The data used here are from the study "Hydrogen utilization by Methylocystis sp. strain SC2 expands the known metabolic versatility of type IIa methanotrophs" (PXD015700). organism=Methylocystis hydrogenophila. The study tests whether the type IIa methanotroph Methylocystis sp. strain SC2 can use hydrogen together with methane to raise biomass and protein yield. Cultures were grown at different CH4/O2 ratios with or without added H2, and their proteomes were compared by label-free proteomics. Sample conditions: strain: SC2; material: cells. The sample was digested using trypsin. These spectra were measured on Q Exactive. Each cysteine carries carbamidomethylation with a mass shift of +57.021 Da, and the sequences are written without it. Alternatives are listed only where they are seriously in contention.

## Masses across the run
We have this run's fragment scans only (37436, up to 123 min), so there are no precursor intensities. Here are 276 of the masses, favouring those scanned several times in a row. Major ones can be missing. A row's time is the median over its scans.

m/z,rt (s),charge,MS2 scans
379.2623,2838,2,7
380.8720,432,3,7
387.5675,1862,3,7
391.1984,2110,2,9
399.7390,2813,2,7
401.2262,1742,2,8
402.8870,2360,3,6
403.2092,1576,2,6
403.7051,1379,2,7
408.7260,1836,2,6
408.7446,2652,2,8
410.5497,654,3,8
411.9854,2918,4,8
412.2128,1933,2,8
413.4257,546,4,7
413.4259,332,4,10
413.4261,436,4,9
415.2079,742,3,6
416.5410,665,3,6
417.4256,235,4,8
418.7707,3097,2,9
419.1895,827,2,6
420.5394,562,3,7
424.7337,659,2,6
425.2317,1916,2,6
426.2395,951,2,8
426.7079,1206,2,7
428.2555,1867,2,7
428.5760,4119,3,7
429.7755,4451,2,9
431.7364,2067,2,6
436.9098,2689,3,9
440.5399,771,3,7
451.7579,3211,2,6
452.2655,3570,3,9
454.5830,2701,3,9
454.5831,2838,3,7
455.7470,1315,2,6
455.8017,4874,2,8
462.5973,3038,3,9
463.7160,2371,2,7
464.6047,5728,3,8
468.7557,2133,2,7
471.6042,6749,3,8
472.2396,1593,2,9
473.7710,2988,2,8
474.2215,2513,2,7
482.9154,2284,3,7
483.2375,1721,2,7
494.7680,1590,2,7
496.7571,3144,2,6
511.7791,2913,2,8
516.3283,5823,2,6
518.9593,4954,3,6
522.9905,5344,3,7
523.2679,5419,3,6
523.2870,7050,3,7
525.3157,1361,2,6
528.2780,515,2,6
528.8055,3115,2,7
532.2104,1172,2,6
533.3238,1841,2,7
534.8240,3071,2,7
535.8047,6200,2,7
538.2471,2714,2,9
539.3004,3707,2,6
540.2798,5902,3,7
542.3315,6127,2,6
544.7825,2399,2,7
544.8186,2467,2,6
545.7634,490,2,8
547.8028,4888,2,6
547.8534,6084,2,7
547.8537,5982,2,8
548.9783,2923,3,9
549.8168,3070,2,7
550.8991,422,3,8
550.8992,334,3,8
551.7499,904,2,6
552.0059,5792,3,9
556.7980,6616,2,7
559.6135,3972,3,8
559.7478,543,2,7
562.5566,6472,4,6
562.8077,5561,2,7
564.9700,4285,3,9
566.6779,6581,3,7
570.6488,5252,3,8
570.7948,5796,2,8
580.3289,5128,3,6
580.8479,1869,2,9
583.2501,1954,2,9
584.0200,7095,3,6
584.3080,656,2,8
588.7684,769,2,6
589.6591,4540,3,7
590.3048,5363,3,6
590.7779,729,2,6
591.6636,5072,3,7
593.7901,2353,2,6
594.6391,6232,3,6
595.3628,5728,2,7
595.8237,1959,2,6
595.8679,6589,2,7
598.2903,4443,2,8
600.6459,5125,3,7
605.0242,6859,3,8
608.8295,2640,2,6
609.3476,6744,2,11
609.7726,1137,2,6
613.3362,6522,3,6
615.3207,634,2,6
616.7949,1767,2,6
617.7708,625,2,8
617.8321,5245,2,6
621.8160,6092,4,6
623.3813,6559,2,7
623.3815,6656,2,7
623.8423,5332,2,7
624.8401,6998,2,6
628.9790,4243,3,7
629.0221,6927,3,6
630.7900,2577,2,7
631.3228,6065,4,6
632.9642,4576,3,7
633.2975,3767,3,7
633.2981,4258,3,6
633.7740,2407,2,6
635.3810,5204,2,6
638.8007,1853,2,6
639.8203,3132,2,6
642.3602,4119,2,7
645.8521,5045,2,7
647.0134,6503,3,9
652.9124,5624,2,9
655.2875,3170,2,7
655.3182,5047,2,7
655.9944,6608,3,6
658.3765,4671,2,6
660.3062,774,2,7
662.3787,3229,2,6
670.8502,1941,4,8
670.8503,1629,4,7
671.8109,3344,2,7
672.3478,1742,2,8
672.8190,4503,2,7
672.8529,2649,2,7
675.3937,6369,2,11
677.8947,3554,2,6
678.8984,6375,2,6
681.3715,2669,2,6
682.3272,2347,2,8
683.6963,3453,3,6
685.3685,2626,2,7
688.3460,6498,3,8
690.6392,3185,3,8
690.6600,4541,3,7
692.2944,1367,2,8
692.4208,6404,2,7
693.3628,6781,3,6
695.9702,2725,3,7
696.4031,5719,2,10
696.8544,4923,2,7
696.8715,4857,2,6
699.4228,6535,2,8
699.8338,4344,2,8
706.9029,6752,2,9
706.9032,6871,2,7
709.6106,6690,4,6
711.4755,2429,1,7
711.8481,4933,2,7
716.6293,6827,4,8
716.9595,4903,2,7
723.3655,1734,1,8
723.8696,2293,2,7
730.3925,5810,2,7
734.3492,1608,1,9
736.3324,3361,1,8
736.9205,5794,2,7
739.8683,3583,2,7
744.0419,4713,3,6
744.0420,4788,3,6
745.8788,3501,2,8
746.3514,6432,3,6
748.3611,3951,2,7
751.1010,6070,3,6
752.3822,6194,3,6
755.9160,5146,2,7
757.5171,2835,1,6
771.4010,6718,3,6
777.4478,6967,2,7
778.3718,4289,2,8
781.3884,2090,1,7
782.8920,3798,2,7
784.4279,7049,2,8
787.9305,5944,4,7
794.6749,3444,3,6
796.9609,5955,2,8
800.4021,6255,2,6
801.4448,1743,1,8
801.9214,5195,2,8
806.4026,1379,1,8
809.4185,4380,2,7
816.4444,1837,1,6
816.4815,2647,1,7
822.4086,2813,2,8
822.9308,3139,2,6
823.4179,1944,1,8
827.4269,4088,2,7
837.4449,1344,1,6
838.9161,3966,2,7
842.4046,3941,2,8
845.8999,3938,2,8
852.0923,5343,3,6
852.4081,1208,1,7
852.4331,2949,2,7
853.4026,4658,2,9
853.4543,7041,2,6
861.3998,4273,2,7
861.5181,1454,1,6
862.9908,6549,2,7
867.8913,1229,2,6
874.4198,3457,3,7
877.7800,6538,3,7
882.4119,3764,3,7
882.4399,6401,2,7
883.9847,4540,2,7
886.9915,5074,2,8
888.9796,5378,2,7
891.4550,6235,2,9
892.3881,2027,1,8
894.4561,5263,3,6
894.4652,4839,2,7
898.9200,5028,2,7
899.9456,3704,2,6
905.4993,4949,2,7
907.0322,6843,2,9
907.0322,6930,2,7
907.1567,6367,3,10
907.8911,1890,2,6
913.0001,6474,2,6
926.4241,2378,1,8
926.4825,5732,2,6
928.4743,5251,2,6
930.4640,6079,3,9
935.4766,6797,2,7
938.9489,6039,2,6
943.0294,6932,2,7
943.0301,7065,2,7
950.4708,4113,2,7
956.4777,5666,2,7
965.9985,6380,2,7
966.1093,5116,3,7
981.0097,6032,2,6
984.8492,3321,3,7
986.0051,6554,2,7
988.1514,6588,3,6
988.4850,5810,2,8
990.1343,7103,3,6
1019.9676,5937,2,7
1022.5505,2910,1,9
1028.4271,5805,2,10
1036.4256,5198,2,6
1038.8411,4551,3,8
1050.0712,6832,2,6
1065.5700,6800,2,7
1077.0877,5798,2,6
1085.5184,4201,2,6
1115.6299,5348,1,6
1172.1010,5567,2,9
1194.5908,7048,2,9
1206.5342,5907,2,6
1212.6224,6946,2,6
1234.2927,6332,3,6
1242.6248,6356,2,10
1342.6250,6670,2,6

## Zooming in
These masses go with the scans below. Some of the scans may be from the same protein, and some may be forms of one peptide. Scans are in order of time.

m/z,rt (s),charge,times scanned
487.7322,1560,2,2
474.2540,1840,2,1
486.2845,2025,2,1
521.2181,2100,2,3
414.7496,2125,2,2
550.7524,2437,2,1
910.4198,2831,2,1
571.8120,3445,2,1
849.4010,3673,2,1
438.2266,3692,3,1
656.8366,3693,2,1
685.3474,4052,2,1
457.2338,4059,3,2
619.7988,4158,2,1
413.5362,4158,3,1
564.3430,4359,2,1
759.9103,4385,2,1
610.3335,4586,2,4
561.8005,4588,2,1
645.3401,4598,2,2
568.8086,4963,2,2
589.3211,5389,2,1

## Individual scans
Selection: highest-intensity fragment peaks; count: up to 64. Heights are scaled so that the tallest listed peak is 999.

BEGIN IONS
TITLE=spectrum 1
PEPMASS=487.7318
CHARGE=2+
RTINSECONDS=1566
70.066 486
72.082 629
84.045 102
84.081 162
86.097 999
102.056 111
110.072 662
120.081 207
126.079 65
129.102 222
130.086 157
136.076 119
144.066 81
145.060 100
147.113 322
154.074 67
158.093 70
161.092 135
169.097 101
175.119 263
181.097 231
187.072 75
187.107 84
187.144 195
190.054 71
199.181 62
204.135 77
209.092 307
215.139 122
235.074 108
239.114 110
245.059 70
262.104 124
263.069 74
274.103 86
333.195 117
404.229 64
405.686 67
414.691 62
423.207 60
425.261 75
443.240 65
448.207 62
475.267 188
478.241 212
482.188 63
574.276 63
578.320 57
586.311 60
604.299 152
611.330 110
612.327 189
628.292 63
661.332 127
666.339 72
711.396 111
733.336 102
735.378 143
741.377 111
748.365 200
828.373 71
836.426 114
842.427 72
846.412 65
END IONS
Fragment matches: 147.113 y_1 +K; 333.195 y_2 +W; 404.229 y_3 +A; 475.267 y_4 +A; 661.332 y_6 +GE; 748.365 y_7 +S; 423.207 y_8++ +P; 129.102 y_1-H2O; 130.086 y_1-NH3; 209.092 b_2-H2O; 482.188 b_5-H2O; 102.056 a_1; 274.103 int(SGE); 70.066 imm P; 84.045 imm E-H2O; 84.081 imm K-NH3
Top hit: EPSGEAAWK
How sure: confident, 99%
Runners-up: nothing close

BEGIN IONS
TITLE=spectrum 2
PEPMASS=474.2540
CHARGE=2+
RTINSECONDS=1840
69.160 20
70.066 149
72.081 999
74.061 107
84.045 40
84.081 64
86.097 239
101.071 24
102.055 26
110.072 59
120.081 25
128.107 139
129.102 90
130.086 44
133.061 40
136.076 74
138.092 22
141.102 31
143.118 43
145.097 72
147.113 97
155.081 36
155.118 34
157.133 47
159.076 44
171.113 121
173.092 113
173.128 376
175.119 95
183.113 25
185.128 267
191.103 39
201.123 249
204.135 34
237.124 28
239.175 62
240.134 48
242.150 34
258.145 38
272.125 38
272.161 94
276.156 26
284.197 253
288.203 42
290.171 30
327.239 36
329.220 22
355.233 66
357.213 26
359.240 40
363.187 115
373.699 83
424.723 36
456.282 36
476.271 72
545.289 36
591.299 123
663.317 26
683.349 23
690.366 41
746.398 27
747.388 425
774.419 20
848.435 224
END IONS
Fragment matches: 147.113 y_1 +K; 276.156 y_2 +E; 363.187 y_3 +S; 476.271 y_4 +I; 591.299 y_5 +D; 690.366 y_6 +V; 747.388 y_7 +G; 848.435 y_8 +T; 424.723 y_8++; 201.123 b_2 +VT; 258.145 b_3 +G; 357.213 b_4 +V; 129.102 y_1-H2O; 130.086 y_1-NH3; 183.113 b_2-H2O; 240.134 b_3-H2O; 173.128 a_2; 329.220 a_4; 159.076 int(TG); 272.125 int(GVD); 72.081 imm V; 74.061 imm T; 84.045 imm E-H2O; 84.081 imm K-NH3; 86.097 imm L/I; 102.055 imm E
Top hit: VTGVDISEK
How sure: confident, 99%
Runners-up: nothing close

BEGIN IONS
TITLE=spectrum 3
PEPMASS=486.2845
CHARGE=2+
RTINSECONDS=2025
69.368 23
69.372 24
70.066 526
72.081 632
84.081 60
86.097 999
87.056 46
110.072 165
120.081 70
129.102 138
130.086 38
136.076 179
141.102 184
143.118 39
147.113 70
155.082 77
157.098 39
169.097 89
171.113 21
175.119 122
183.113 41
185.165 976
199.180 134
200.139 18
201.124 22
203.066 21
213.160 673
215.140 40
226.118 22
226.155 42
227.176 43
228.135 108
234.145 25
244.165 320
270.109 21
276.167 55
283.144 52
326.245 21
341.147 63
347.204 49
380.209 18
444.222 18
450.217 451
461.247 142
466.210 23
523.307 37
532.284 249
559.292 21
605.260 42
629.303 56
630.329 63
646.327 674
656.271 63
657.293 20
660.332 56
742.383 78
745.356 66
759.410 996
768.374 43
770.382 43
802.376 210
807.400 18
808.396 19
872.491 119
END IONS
Fragment matches: 175.119 y_1 +R; 276.167 y_2 +T; 347.204 y_3 +A; 461.247 y_4 +N; 532.284 y_5 +A; 646.327 y_6 +N; 759.410 y_7 +L; 380.209 y_7++; 872.491 y_8 +L; 213.160 b_2 +VL; 326.245 b_3 +L; 444.222 y_4-NH3; 629.303 y_6-NH3; 742.383 y_7-NH3; 185.165 a_2; 199.180 int(LL-CO); 200.139 int(LN-CO); 227.176 int(LL); 228.135 int(LN); 72.081 imm V; 86.097 imm L/I; 87.056 imm N
Top hit: VLLNANATR
How sure: confident, 99%
Runners-up: nothing close

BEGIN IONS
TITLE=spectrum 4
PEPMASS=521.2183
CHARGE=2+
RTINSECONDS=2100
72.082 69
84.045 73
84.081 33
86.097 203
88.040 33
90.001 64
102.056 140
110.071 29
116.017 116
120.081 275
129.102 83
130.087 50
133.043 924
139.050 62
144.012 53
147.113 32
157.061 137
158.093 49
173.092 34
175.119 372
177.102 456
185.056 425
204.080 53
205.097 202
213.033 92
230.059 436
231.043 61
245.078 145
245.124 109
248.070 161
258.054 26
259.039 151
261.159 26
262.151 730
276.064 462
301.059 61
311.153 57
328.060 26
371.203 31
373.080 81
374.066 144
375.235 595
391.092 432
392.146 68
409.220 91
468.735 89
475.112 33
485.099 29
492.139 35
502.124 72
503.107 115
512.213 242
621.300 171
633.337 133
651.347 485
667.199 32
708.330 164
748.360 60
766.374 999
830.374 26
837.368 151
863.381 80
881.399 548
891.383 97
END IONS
Fragment matches: 175.119 y_1 +R; 651.347 y_5; 766.374 y_6 +D; 881.399 y_7 +D; 276.064 b_2 +CD; 391.092 b_3 +D; 158.093 y_1-NH3; 633.337 y_5-H2O; 748.360 y_6-H2O; 258.054 b_2-H2O; 373.080 b_3-H2O; 502.124 b_4-H2O; 133.043 a_1; 248.070 a_2; 512.213 p-H2O++; 245.078 int(DE); 84.045 imm E-H2O; 86.097 imm L/I; 88.040 imm D; 102.056 imm E
Top hit: CDDEYLAR
How sure: probable, 95%
Runners-up: nothing close

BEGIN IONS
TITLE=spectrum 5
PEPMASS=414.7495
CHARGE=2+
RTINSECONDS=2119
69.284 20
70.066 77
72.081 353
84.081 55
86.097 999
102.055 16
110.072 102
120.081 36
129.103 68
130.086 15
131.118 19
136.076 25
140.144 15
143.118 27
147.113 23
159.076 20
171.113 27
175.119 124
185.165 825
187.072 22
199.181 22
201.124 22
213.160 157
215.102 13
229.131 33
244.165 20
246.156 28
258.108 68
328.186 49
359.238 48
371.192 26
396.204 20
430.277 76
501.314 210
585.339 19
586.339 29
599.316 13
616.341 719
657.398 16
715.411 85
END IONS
Fragment matches: 175.119 y_1 +R; 246.156 y_2 +A; 359.238 y_3 +I; 430.277 y_4 +A; 501.314 y_5 +A; 616.341 y_6 +D; 715.411 y_7 +V; 213.160 b_2 +LV; 328.186 b_3 +D; 229.131 y_2-NH3; 599.316 y_6-NH3; 185.165 a_2; 159.076 int(DA-CO); 187.072 int(DA); 215.102 int(VD); 258.108 int(DAA); 371.192 int(DAAI); 72.081 imm V; 86.097 imm L/I
Top hit: LVDAAIAR
How sure: confident, 99%
Runners-up: nothing close

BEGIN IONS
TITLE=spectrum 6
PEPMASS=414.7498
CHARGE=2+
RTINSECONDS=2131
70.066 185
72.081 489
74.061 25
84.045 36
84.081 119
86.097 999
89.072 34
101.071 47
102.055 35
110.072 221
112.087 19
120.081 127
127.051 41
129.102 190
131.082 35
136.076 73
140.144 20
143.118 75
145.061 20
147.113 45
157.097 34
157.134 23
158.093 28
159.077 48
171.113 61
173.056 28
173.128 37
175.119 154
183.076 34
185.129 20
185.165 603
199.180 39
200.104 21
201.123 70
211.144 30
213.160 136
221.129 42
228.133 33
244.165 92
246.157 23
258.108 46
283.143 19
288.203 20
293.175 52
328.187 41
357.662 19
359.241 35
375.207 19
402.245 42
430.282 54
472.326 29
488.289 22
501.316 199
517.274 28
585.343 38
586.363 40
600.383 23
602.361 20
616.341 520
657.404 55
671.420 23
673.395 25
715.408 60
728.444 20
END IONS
The same precursor as scan 5 and at about the same time. Recurring here: that scan's b_3, y_1, y_2, y_3, y_4, y_5, y_6 and y_7.
Fragment matches: 175.119 y_1 +R; 246.157 y_2 +A; 359.241 y_3 +I; 430.282 y_4 +A; 501.316 y_5 +A; 616.341 y_6 +D; 715.408 y_7 +V; 213.160 b_2 +LV; 328.187 b_3 +D; 158.093 y_1-NH3; 185.165 a_2; 157.134 int(AI-CO); 185.129 int(AI); 258.108 int(DAA); 72.081 imm V; 86.097 imm L/I; 112.087 imm R-NH3
Top hit: LVDAAIAR
How sure: confident, 99%
Runners-up: nothing close

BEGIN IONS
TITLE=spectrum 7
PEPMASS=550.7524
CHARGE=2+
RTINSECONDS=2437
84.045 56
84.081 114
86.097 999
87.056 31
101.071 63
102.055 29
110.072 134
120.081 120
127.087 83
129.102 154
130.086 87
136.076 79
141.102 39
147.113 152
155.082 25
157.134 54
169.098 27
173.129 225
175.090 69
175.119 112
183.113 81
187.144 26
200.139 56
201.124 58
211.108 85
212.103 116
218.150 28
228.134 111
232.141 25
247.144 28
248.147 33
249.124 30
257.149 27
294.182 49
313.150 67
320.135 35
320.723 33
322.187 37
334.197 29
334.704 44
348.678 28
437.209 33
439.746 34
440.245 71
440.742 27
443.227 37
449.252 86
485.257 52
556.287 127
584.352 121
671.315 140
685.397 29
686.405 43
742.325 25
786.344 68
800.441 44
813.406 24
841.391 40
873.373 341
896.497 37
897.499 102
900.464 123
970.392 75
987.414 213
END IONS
Fragment matches: none
Top hit: not identified

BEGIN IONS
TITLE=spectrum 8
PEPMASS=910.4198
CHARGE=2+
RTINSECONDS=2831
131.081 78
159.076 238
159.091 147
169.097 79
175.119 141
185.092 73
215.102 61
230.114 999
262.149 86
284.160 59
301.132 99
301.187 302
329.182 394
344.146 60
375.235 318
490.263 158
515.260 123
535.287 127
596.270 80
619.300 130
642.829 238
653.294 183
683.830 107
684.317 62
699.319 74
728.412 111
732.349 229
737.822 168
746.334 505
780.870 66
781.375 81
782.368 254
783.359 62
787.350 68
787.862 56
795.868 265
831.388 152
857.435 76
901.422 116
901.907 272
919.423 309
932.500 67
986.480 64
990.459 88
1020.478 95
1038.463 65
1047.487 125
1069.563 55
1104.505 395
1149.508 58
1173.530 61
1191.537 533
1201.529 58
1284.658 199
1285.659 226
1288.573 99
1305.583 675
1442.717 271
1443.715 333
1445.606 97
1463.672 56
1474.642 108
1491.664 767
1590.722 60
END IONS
Fragment matches: none
Top hit: not identified

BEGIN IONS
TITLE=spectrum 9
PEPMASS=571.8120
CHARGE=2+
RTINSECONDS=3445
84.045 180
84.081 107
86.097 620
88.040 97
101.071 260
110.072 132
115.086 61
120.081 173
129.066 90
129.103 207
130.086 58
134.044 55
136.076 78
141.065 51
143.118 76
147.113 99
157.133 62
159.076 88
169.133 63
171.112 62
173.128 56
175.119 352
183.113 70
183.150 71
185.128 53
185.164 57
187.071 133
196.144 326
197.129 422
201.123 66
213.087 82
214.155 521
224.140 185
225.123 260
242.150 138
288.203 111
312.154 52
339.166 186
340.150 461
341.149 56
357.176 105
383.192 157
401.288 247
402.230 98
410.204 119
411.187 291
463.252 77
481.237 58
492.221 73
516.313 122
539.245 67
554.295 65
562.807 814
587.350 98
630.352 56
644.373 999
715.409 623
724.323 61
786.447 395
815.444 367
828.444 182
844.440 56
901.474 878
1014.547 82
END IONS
Fragment matches: 175.119 y_1 +R; 288.203 y_2 +L; 401.288 y_3 +I; 516.313 y_4 +D; 587.350 y_5 +A; 644.373 y_6 +G; 715.409 y_7 +A; 786.447 y_8 +A; 901.474 y_9 +D; 242.150 b_2 +QL; 357.176 b_3 +D; 224.140 b_2-H2O; 225.123 b_2-NH3; 339.166 b_3-H2O; 340.150 b_3-NH3; 410.204 b_4-H2O; 411.187 b_4-NH3; 481.237 b_5-H2O; 539.245 b_6-NH3; 724.323 b_8-H2O; 101.071 a_1; 214.155 a_2; 562.807 p-H2O++; 129.066 int(AG); 159.076 int(DA-CO); 187.071 int(DA); 84.045 imm Q-NH3; 86.097 imm L/I; 88.040 imm D
Top hit: QLDAAGADILR
How sure: confident, 99%
Runners-up: nothing close

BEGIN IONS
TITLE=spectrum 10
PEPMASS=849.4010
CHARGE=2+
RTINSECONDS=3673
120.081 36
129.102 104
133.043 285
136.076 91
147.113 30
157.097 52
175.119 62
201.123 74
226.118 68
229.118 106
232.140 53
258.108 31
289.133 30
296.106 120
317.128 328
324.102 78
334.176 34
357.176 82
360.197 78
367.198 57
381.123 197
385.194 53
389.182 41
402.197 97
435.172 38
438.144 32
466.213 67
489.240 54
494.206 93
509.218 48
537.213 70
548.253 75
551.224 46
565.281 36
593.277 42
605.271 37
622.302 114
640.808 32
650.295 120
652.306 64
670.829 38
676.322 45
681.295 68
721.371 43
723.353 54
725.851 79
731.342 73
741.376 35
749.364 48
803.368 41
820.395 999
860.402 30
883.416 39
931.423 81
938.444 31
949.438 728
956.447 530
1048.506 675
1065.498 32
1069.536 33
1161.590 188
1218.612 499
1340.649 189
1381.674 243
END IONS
Fragment matches: 175.119 y_1 +R; 232.140 y_2 +G; 360.197 y_3 +Q; 489.240 y_4 +E; 652.306 y_5 +Y; 820.395 y_7 +PA; 949.438 y_8 +E; 1048.506 y_9 +V; 1161.590 y_10 +L; 1218.612 y_11 +G; 1381.674 y_12 +Y; 157.097 b_2 +GV; 317.128 b_3 +C; 537.213 b_5 +YG; 650.295 b_6 +L; 749.364 b_7 +V; 803.368 y_7-NH3; 931.423 y_8-H2O; 466.213 y_8-H2O++; 860.402 b_8-H2O; 129.102 a_2; 289.133 a_3; 509.218 a_5; 622.302 a_6; 721.371 a_7; 258.108 int(EQ); 296.106 int(CY-CO); 324.102 int(CY); 334.176 int(YGL); 381.123 int(CYG); 494.206 int(CYGL); 133.043 imm C(cam); 136.076 imm Y
Top hit: GVCYGLVEPAYEQGR
How sure: confident, 99%
Runners-up: nothing close
Another precursor seems to contribute: VEQPSSIPGAGPWDEK, charge 2, m/z 848.91; its peaks: 147.113 y_1; 229.118 b_2; 357.176 b_3; 741.376 b_7; 956.447 y_9; 1069.536 y_10; 1340.649 y_13

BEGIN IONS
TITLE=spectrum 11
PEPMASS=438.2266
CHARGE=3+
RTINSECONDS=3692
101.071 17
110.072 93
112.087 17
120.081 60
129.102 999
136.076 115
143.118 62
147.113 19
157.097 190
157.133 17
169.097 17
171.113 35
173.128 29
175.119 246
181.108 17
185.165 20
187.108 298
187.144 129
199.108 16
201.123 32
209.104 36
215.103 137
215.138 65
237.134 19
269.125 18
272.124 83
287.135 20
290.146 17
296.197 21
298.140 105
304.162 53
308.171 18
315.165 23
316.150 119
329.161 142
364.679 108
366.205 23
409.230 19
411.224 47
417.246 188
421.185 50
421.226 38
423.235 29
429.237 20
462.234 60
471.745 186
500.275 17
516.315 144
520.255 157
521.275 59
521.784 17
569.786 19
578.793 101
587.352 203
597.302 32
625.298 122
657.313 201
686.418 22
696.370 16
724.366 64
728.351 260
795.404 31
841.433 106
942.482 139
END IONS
Fragment matches: 175.119 y_1 +R; 290.146 y_2 +D; 421.185 y_3 +M; 520.255 y_4 +V; 657.313 y_5 +H; 329.161 y_5++; 728.351 y_6 +A; 364.679 y_6++; 841.433 y_7 +L; 421.226 y_7++; 942.482 y_8 +T; 471.745 y_8++; 521.275 y_9++ +V; 578.793 y_10++ +D; 157.097 b_2 +GV; 272.124 b_3 +D; 569.786 b_11++; 129.102 a_2; 173.128 int(VT-CO); 181.108 int(AH-CO); 187.108 int(VD-CO); 187.144 int(TL-CO); 201.123 int(VT); 209.104 int(AH); 215.103 int(VD); 215.138 int(TL); 237.134 int(HV); 298.140 int(DVT-H2O); 308.171 int(AHV); 316.150 int(DVT); 423.235 int(TLAH); 429.237 int(DVTL); 110.072 imm H; 112.087 imm R-NH3
Top hit: GVDVTLAHVMDR
How sure: confident, 99%
Runners-up: nothing close

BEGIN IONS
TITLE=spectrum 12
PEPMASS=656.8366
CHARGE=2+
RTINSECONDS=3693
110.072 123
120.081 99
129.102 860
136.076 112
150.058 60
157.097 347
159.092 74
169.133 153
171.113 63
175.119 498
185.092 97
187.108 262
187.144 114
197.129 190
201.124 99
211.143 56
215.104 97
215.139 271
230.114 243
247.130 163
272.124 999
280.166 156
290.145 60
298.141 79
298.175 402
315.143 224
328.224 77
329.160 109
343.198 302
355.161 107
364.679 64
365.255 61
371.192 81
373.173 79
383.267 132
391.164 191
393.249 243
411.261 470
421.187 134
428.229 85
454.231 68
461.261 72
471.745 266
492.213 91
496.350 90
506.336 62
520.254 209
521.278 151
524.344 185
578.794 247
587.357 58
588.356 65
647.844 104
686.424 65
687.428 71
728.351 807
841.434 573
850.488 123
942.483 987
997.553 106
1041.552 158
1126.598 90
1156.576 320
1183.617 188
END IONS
Same neutral mass as scan 11, at another charge and at about the same time. The peaks in common include scan 11's y_4, y_6, y_6++, y_7, y_8, y_8++, y_9++ and y_10++.
Fragment matches: 175.119 y_1 +R; 290.145 y_2 +D; 421.187 y_3 +M; 520.254 y_4 +V; 728.351 y_6 +AH; 364.679 y_6++; 841.434 y_7 +L; 942.483 y_8 +T; 471.745 y_8++; 1041.552 y_9 +V; 521.278 y_9++; 1156.576 y_10 +D; 578.794 y_10++; 157.097 b_2 +GV; 272.124 b_3 +D; 371.192 b_4 +V; 454.231 b_5-H2O; 129.102 a_2; 343.198 a_4; 187.108 int(VD-CO); 187.144 int(TL-CO); 197.129 int(TL-H2O); 201.124 int(VT); 215.104 int(VD); 215.139 int(TL); 110.072 imm H
Top hit: GVDVTLAHVMDR
How sure: confident, 99%
Runners-up: nothing close

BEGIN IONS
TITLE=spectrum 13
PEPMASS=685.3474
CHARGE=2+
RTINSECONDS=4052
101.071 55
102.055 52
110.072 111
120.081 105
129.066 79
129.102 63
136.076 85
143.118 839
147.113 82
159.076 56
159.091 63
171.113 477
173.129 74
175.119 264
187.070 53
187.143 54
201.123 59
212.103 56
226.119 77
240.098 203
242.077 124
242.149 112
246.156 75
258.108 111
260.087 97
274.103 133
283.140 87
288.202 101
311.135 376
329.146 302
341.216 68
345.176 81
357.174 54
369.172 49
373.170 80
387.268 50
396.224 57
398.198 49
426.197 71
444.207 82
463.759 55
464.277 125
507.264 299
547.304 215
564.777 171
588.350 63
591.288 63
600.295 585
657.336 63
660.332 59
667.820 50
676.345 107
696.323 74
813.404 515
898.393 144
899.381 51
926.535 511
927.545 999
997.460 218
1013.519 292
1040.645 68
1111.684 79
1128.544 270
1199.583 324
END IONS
Fragment matches: 175.119 y_1 +R; 288.202 y_2 +L; 387.268 y_3 +V; 547.304 y_4 +C; 813.404 y_6 +EH; 1013.519 y_8 +SI; 507.264 y_8++; 1128.544 y_9 +D; 564.777 y_9++; 1199.583 y_10 +A; 600.295 y_10++; 171.113 b_2 +GI; 242.149 b_3 +A; 357.174 b_4 +D; 444.207 b_5 +S; 398.198 y_6-H2O++; 591.288 y_10-H2O++; 426.197 b_5-H2O; 143.118 a_2; 676.345 p-H2O++; 159.076 int(AD-CO); 173.129 int(SI-CO); 187.070 int(AD); 201.123 int(SI); 274.103 int(ADS); 102.055 imm E; 110.072 imm H
Top hit: GIADSIEHCVLR
How sure: confident, 98%
Runners-up: nothing close

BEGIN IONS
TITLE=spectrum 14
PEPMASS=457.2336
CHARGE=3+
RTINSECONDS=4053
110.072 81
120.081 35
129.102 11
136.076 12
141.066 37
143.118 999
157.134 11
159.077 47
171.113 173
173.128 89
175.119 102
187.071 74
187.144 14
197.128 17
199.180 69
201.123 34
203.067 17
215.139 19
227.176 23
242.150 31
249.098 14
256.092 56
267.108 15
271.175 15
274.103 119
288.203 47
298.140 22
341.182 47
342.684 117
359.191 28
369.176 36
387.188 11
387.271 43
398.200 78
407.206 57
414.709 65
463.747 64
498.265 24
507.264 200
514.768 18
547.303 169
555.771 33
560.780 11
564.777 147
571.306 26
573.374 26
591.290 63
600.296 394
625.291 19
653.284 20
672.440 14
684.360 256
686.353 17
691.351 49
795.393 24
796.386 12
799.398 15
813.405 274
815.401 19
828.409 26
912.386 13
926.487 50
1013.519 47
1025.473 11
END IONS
The same neutral mass as scan 13, at another charge and at about the same time. Shared peaks include that scan's y_2, y_3, y_4, y_6, y_8, y_8++, y_9++ and y_10++.
Fragment matches: 175.119 y_1 +R; 288.203 y_2 +L; 387.271 y_3 +V; 547.303 y_4 +C; 684.360 y_5 +H; 342.684 y_5++; 813.405 y_6 +E; 407.206 y_6++; 926.487 y_7 +I; 463.747 y_7++; 1013.519 y_8 +S; 507.264 y_8++; 564.777 y_9++ +D; 600.296 y_10++ +A; 171.113 b_2 +GI; 242.150 b_3 +A; 271.175 y_2-NH3; 795.393 y_6-H2O; 398.200 y_6-H2O++; 555.771 y_9-H2O++; 591.290 y_10-H2O++; 143.118 a_2; 159.077 int(AD-CO); 173.128 int(SI-CO); 187.071 int(AD); 201.123 int(SI); 203.067 int(DS); 249.098 int(EH-H2O); 256.092 int(ADS-H2O); 267.108 int(EH); 274.103 int(ADS); 387.188 int(IADS); 110.072 imm H
Top hit: GIADSIEHCVLR
How sure: confident, 99%
Runners-up: nothing close

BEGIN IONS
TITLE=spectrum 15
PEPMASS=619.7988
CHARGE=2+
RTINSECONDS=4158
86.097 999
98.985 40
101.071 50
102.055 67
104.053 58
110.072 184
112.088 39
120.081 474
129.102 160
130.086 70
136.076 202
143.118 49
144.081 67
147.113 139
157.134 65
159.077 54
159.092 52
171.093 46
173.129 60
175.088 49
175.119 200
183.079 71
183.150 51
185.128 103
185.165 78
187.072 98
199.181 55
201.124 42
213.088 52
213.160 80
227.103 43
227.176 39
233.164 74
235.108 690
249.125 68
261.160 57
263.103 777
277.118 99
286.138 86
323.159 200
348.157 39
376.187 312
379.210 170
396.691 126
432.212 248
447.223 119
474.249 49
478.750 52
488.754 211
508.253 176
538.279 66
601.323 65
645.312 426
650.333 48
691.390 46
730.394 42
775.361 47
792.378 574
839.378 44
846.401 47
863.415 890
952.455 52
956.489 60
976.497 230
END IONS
Fragment matches: 175.119 y_1 +R; 379.210 y_3 +GF; 508.253 y_4 +E; 645.312 y_5 +H; 323.159 y_5++; 792.378 y_6 +F; 396.691 y_6++; 863.415 y_7 +A; 432.212 y_7++; 976.497 y_8 +I; 488.754 y_8++; 263.103 b_2 +DF; 376.187 b_3 +I; 447.223 b_4 +A; 235.108 a_2; 157.134 int(IA-CO); 159.077 int(EG-CO); 185.128 int(IA); 187.072 int(EG); 233.164 int(FI-CO); 261.160 int(FI); 86.097 imm L/I; 102.055 imm E; 110.072 imm H; 112.088 imm R-NH3; 120.081 imm F
Top hit: DFIAFHEGFR
How sure: confident, 99%
Runners-up: nothing close

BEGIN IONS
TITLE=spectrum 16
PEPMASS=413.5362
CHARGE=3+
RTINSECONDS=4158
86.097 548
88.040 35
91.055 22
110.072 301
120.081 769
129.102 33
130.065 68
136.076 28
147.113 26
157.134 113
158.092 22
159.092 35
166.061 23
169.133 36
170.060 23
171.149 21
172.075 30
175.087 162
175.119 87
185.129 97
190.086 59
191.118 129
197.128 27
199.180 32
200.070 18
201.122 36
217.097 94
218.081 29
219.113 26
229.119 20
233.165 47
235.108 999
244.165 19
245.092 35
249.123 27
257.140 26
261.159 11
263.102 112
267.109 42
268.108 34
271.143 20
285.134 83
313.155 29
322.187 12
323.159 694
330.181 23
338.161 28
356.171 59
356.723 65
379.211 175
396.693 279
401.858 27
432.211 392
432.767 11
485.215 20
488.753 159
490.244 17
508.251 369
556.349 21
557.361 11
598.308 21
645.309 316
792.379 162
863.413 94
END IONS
Same neutral mass as scan 15, in a different charge state and at about the same time. The peaks in common include that scan's y_4, y_5, y_5++, y_6, y_6++, y_7, y_7++ and y_8++.
Fragment matches: 175.119 y_1 +R; 322.187 y_2 +F; 379.211 y_3 +G; 508.251 y_4 +E; 645.309 y_5 +H; 323.159 y_5++; 792.379 y_6 +F; 396.693 y_6++; 863.413 y_7 +A; 432.211 y_7++; 488.753 y_8++ +I; 263.102 b_2 +DF; 158.092 y_1-NH3; 490.244 y_4-H2O; 245.092 b_2-H2O; 88.040 a_1; 235.108 a_2; 157.134 int(IA-CO); 185.129 int(IA); 191.118 int(AF-CO); 219.113 int(AF); 233.165 int(FI-CO); 257.140 int(FH-CO); 261.159 int(FI); 267.109 int(HE); 285.134 int(FH); 356.171 int(AFH); 485.215 int(AFHE); 86.097 imm L/I; 110.072 imm H; 120.081 imm F
Top hit: DFIAFHEGFR
How sure: confident, 99%
Runners-up: nothing close

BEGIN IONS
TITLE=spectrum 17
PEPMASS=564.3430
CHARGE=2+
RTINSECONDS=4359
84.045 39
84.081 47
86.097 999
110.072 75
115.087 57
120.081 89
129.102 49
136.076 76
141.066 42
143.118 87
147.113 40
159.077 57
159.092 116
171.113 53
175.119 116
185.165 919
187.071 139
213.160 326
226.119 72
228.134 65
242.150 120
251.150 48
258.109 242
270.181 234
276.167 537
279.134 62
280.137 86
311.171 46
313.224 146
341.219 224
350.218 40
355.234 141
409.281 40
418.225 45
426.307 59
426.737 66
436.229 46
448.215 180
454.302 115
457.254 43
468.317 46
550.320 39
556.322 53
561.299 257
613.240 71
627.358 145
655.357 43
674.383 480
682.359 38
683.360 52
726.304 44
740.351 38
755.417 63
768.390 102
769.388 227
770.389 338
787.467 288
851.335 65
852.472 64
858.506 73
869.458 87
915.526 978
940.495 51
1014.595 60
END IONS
Fragment matches: 175.119 y_1 +R; 276.167 y_2 +T; 448.215 y_4 +GD; 561.299 y_5 +I; 674.383 y_6 +L; 787.467 y_7 +I; 858.506 y_8 +A; 915.526 y_9 +G; 1014.595 y_10 +V; 213.160 b_2 +LV; 270.181 b_3 +G; 341.219 b_4 +A; 454.302 b_5 +I; 185.165 a_2; 313.224 a_4; 426.307 a_5; 143.118 int(IG-CO); 171.113 int(IG); 228.134 int(VGA); 242.150 int(GAI); 355.234 int(GAIL); 86.097 imm L/I
Top hit: LVGAILIGDTR
How sure: confident, 99%
Runners-up: nothing close
Another precursor seems to contribute: IHVFSAWPQAVANPR, charge 3, m/z 564.97; its peaks: 251.150 b_2; 350.218 b_3; 457.254 y_4; 556.322 y_5; 627.358 y_6; 655.357 b_6; 755.417 y_7; 852.472 y_8

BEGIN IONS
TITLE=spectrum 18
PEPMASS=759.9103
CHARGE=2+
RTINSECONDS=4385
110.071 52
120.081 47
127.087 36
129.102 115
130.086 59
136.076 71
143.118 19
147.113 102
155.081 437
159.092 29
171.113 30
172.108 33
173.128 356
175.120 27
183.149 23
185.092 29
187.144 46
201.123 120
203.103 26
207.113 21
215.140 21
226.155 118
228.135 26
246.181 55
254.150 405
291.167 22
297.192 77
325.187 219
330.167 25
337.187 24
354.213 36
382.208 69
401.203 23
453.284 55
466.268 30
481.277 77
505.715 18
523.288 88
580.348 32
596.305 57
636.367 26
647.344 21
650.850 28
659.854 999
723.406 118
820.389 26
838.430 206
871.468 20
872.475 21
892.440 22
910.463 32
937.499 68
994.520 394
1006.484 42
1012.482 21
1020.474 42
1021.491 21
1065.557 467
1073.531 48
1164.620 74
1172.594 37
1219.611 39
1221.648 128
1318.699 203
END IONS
Fragment matches: 147.113 y_1 +K; 246.181 y_2 +V; 466.268 y_4 +GY; 523.288 y_5 +G; 636.367 y_6 +L; 723.406 y_7 +S; 838.430 y_8 +D; 937.499 y_9 +V; 994.520 y_10 +G; 1065.557 y_11 +A; 1164.620 y_12 +V; 1221.648 y_13 +G; 1318.699 y_14 +P; 659.854 y_14++; 201.123 b_2 +TV; 129.102 y_1-H2O; 130.086 y_1-NH3; 650.850 y_14-H2O++; 337.187 b_4-H2O; 173.128 a_2; 127.087 int(PG-CO); 143.118 int(VA-CO); 155.081 int(PG); 171.113 int(VA); 228.135 int(GVA); 254.150 int(VPG); 325.187 int(PGVA); 382.208 int(PGVAG); 481.277 int(PGVAGV); 136.076 imm Y
Top hit: TVPGVAGVDSLGGYVK
How sure: confident, 99%
Runners-up: nothing close

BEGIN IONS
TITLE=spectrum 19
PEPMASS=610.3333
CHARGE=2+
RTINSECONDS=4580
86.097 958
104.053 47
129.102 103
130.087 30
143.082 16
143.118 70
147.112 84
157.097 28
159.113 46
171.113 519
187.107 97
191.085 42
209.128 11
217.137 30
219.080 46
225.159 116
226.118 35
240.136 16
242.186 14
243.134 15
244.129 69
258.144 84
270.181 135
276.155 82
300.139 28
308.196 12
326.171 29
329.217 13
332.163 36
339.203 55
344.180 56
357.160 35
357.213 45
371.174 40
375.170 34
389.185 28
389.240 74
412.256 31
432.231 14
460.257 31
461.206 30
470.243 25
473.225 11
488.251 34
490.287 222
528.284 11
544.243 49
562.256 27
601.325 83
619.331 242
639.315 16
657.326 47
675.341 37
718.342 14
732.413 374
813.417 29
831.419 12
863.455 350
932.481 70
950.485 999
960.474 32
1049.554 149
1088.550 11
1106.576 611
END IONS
Fragment matches: none
Top hit: unidentified

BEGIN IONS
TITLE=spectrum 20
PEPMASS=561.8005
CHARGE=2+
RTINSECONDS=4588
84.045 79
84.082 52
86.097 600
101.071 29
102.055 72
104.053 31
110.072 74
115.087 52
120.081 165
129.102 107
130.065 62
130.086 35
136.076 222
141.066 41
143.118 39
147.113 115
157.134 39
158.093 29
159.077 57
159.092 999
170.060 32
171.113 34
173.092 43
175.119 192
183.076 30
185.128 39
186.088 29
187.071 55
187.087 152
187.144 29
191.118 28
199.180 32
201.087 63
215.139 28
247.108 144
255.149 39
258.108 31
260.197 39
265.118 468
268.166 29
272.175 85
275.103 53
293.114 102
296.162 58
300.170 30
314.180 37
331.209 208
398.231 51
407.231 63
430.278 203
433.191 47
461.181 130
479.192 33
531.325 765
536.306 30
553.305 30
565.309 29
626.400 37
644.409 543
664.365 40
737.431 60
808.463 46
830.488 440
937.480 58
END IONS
Fragment matches: 175.119 y_1 +R; 331.209 y_3 +GV; 430.278 y_4 +V; 531.325 y_5 +T; 644.409 y_6 +L; 830.488 y_7 +W; 293.114 b_2 +EY; 479.192 b_3 +W; 158.093 y_1-NH3; 314.180 y_3-NH3; 626.400 y_6-H2O; 407.231 y_7-NH3++; 275.103 b_2-H2O; 461.181 b_3-H2O; 102.055 a_1; 265.118 a_2; 187.144 int(LT-CO); 215.139 int(LT); 272.175 int(WL-CO); 300.170 int(WL); 84.045 imm E-H2O; 86.097 imm L/I; 136.076 imm Y; 159.092 imm W
Top hit: EYWLTVGVR
How sure: confident, 99%
Runners-up: nothing close

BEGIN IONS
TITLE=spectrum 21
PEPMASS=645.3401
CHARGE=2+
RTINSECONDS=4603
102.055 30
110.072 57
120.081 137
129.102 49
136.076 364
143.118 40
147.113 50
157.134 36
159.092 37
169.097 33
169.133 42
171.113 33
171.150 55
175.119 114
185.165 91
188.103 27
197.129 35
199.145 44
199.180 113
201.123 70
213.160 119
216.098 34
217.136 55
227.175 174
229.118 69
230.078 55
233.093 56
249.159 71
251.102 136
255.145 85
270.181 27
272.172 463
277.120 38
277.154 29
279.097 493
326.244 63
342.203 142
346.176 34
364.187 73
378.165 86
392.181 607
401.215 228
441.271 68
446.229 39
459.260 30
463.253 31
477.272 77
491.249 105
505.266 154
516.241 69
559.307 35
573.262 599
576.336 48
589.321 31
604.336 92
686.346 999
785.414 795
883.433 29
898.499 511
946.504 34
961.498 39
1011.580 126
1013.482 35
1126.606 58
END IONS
Fragment matches: 175.119 y_1 +R; 272.172 y_2 +P; 401.215 y_3 +E; 516.241 y_4 +D; 573.262 y_5 +G; 686.346 y_6 +I; 785.414 y_7 +V; 898.499 y_8 +L; 1011.580 y_9 +I; 1126.606 y_10 +D; 279.097 b_2 +YD; 392.181 b_3 +I; 505.266 b_4 +L; 604.336 b_5 +V; 255.145 y_2-NH3; 251.102 a_2; 364.187 a_3; 477.272 a_4; 576.336 a_5; 143.118 int(IG-CO); 171.113 int(IG); 185.165 int(LV-CO); 199.180 int(IL-CO); 201.123 int(DI-CO); 213.160 int(LV); 227.175 int(IL); 229.118 int(DI); 270.181 int(VIG); 326.244 int(ILV); 342.203 int(DIL); 441.271 int(DILV); 102.055 imm E; 136.076 imm Y
Top hit: YDILVIGDEPR
How sure: confident, 99%
Runners-up: nothing close

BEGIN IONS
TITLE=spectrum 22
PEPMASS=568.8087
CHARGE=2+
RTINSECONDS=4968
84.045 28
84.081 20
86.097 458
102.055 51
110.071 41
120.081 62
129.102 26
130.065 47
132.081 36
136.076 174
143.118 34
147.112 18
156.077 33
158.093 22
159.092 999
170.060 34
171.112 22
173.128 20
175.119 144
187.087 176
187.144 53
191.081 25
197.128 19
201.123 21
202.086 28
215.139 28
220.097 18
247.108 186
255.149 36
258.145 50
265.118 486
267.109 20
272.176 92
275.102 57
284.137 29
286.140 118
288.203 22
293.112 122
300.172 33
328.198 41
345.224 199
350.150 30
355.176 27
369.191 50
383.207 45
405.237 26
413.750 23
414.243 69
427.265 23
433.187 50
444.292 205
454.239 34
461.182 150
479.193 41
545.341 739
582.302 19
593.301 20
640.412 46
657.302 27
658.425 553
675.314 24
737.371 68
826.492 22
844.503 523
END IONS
Fragment matches: none
Top hit: unknown

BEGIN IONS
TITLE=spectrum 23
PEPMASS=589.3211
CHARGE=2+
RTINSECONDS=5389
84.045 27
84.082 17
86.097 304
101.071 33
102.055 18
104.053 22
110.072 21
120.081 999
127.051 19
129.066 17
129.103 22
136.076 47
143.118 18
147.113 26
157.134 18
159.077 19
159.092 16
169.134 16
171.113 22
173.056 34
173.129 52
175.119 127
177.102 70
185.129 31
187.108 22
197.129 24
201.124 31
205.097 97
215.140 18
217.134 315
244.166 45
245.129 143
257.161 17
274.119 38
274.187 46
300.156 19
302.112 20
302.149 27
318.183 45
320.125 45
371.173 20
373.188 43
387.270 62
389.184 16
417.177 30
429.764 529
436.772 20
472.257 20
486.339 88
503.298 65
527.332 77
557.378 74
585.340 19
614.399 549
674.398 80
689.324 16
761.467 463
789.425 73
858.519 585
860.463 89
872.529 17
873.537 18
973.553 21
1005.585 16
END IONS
Fragment matches: 175.119 y_1 +R; 274.187 y_2 +V; 387.270 y_3 +I; 486.339 y_4 +V; 557.378 y_5 +A; 614.399 y_6 +G; 761.467 y_7 +F; 858.519 y_8 +P; 429.764 y_8++; 1005.585 y_9 +F; 503.298 y_9++; 173.056 b_2 +GD; 320.125 b_3 +F; 417.177 b_4 +P; 257.161 y_2-NH3; 302.112 b_3-H2O; 389.184 a_4; 101.071 int(GA-CO); 129.066 int(GA); 143.118 int(AV-CO); 171.113 int(AV); 177.102 int(FG-CO); 205.097 int(FG); 217.134 int(FP-CO); 245.129 int(FP); 302.149 int(PFG); 373.188 int(PFGA); 472.257 int(PFGAV); 585.340 int(PFGAVI); 86.097 imm L/I; 120.081 imm F
Top hit: GDFPFGAVIVR
How sure: confident, 99%
Runners-up: nothing close

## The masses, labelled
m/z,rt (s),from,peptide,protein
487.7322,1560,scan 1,EPSGEAAWK,Class I SAM-dependent methyltransferase (A0A3G8MAP6)
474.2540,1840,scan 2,VTGVDISEK,Class I SAM-dependent methyltransferase (A0A3G8MAP6)
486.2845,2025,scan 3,VLLNANATR,NAD(P)/FAD-dependent oxidoreductase (A0A3G8M709)
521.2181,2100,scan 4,CDDEYLAR,Uncharacterized protein (A0A3G8M7M2)
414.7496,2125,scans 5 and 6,LVDAAIAR,Class I SAM-dependent methyltransferase (A0A3G8MAP6)
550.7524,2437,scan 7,unlabelled,-
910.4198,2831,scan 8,unlabelled,-
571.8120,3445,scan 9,QLDAAGADILR,a variant or close relative of NAD(P)/FAD-dependent oxidoreductase (A0A3G8M709)
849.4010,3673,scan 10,GVCYGLVEPAYEQGR,NAD(P)/FAD-dependent oxidoreductase (A0A3G8M709)
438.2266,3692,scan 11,GVDVTLAHVMDR,NAD(P)/FAD-dependent oxidoreductase (A0A3G8M709)
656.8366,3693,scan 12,GVDVTLAHVMDR,NAD(P)/FAD-dependent oxidoreductase (A0A3G8M709)
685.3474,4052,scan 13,GIADSIEHCVLR,Class I SAM-dependent methyltransferase (A0A3G8MAP6)
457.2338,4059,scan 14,GIADSIEHCVLR,Class I SAM-dependent methyltransferase (A0A3G8MAP6)
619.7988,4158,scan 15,DFIAFHEGFR,Class I SAM-dependent methyltransferase (A0A3G8MAP6)
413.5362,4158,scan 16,DFIAFHEGFR,Class I SAM-dependent methyltransferase (A0A3G8MAP6)
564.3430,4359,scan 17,LVGAILIGDTR,a variant or close relative of NAD(P)/FAD-dependent oxidoreductase (A0A3G8M709)
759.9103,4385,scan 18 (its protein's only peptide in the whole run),TVPGVAGVDSLGGYVK,CusA/CzcA family heavy metal efflux RND transporter (A0ABX6EID2) (rests on one peptide)
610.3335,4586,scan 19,unlabelled,-
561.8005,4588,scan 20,EYWLTVGVR,Class I SAM-dependent methyltransferase (A0A3G8MAP6)
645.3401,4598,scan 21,YDILVIGDEPR,NAD(P)/FAD-dependent oxidoreductase (A0A3G8M709)
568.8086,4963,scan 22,unlabelled,-
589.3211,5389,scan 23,GDFPFGAVIVR,Nucleoside deaminase (A0ABX6ER11)

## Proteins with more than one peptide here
- Scans 1, 2, 5, 6, 13, 14, 15, 16 and 20: 6 peptides of Class I SAM-dependent methyltransferase (EHO51_17880, A0A3G8MAP6, Methylocystis rosea). These scans cover residues 29-40, 70-86, 206-214, 241-250 and 260-268 of its 269 residues.
- Scans 3, 9, 10, 11, 12, 17 and 21: 6 peptides of NAD(P)/FAD-dependent oxidoreductase (EHO51_13505, A0A3G8M709, Methylocystis rosea) or of its close relatives.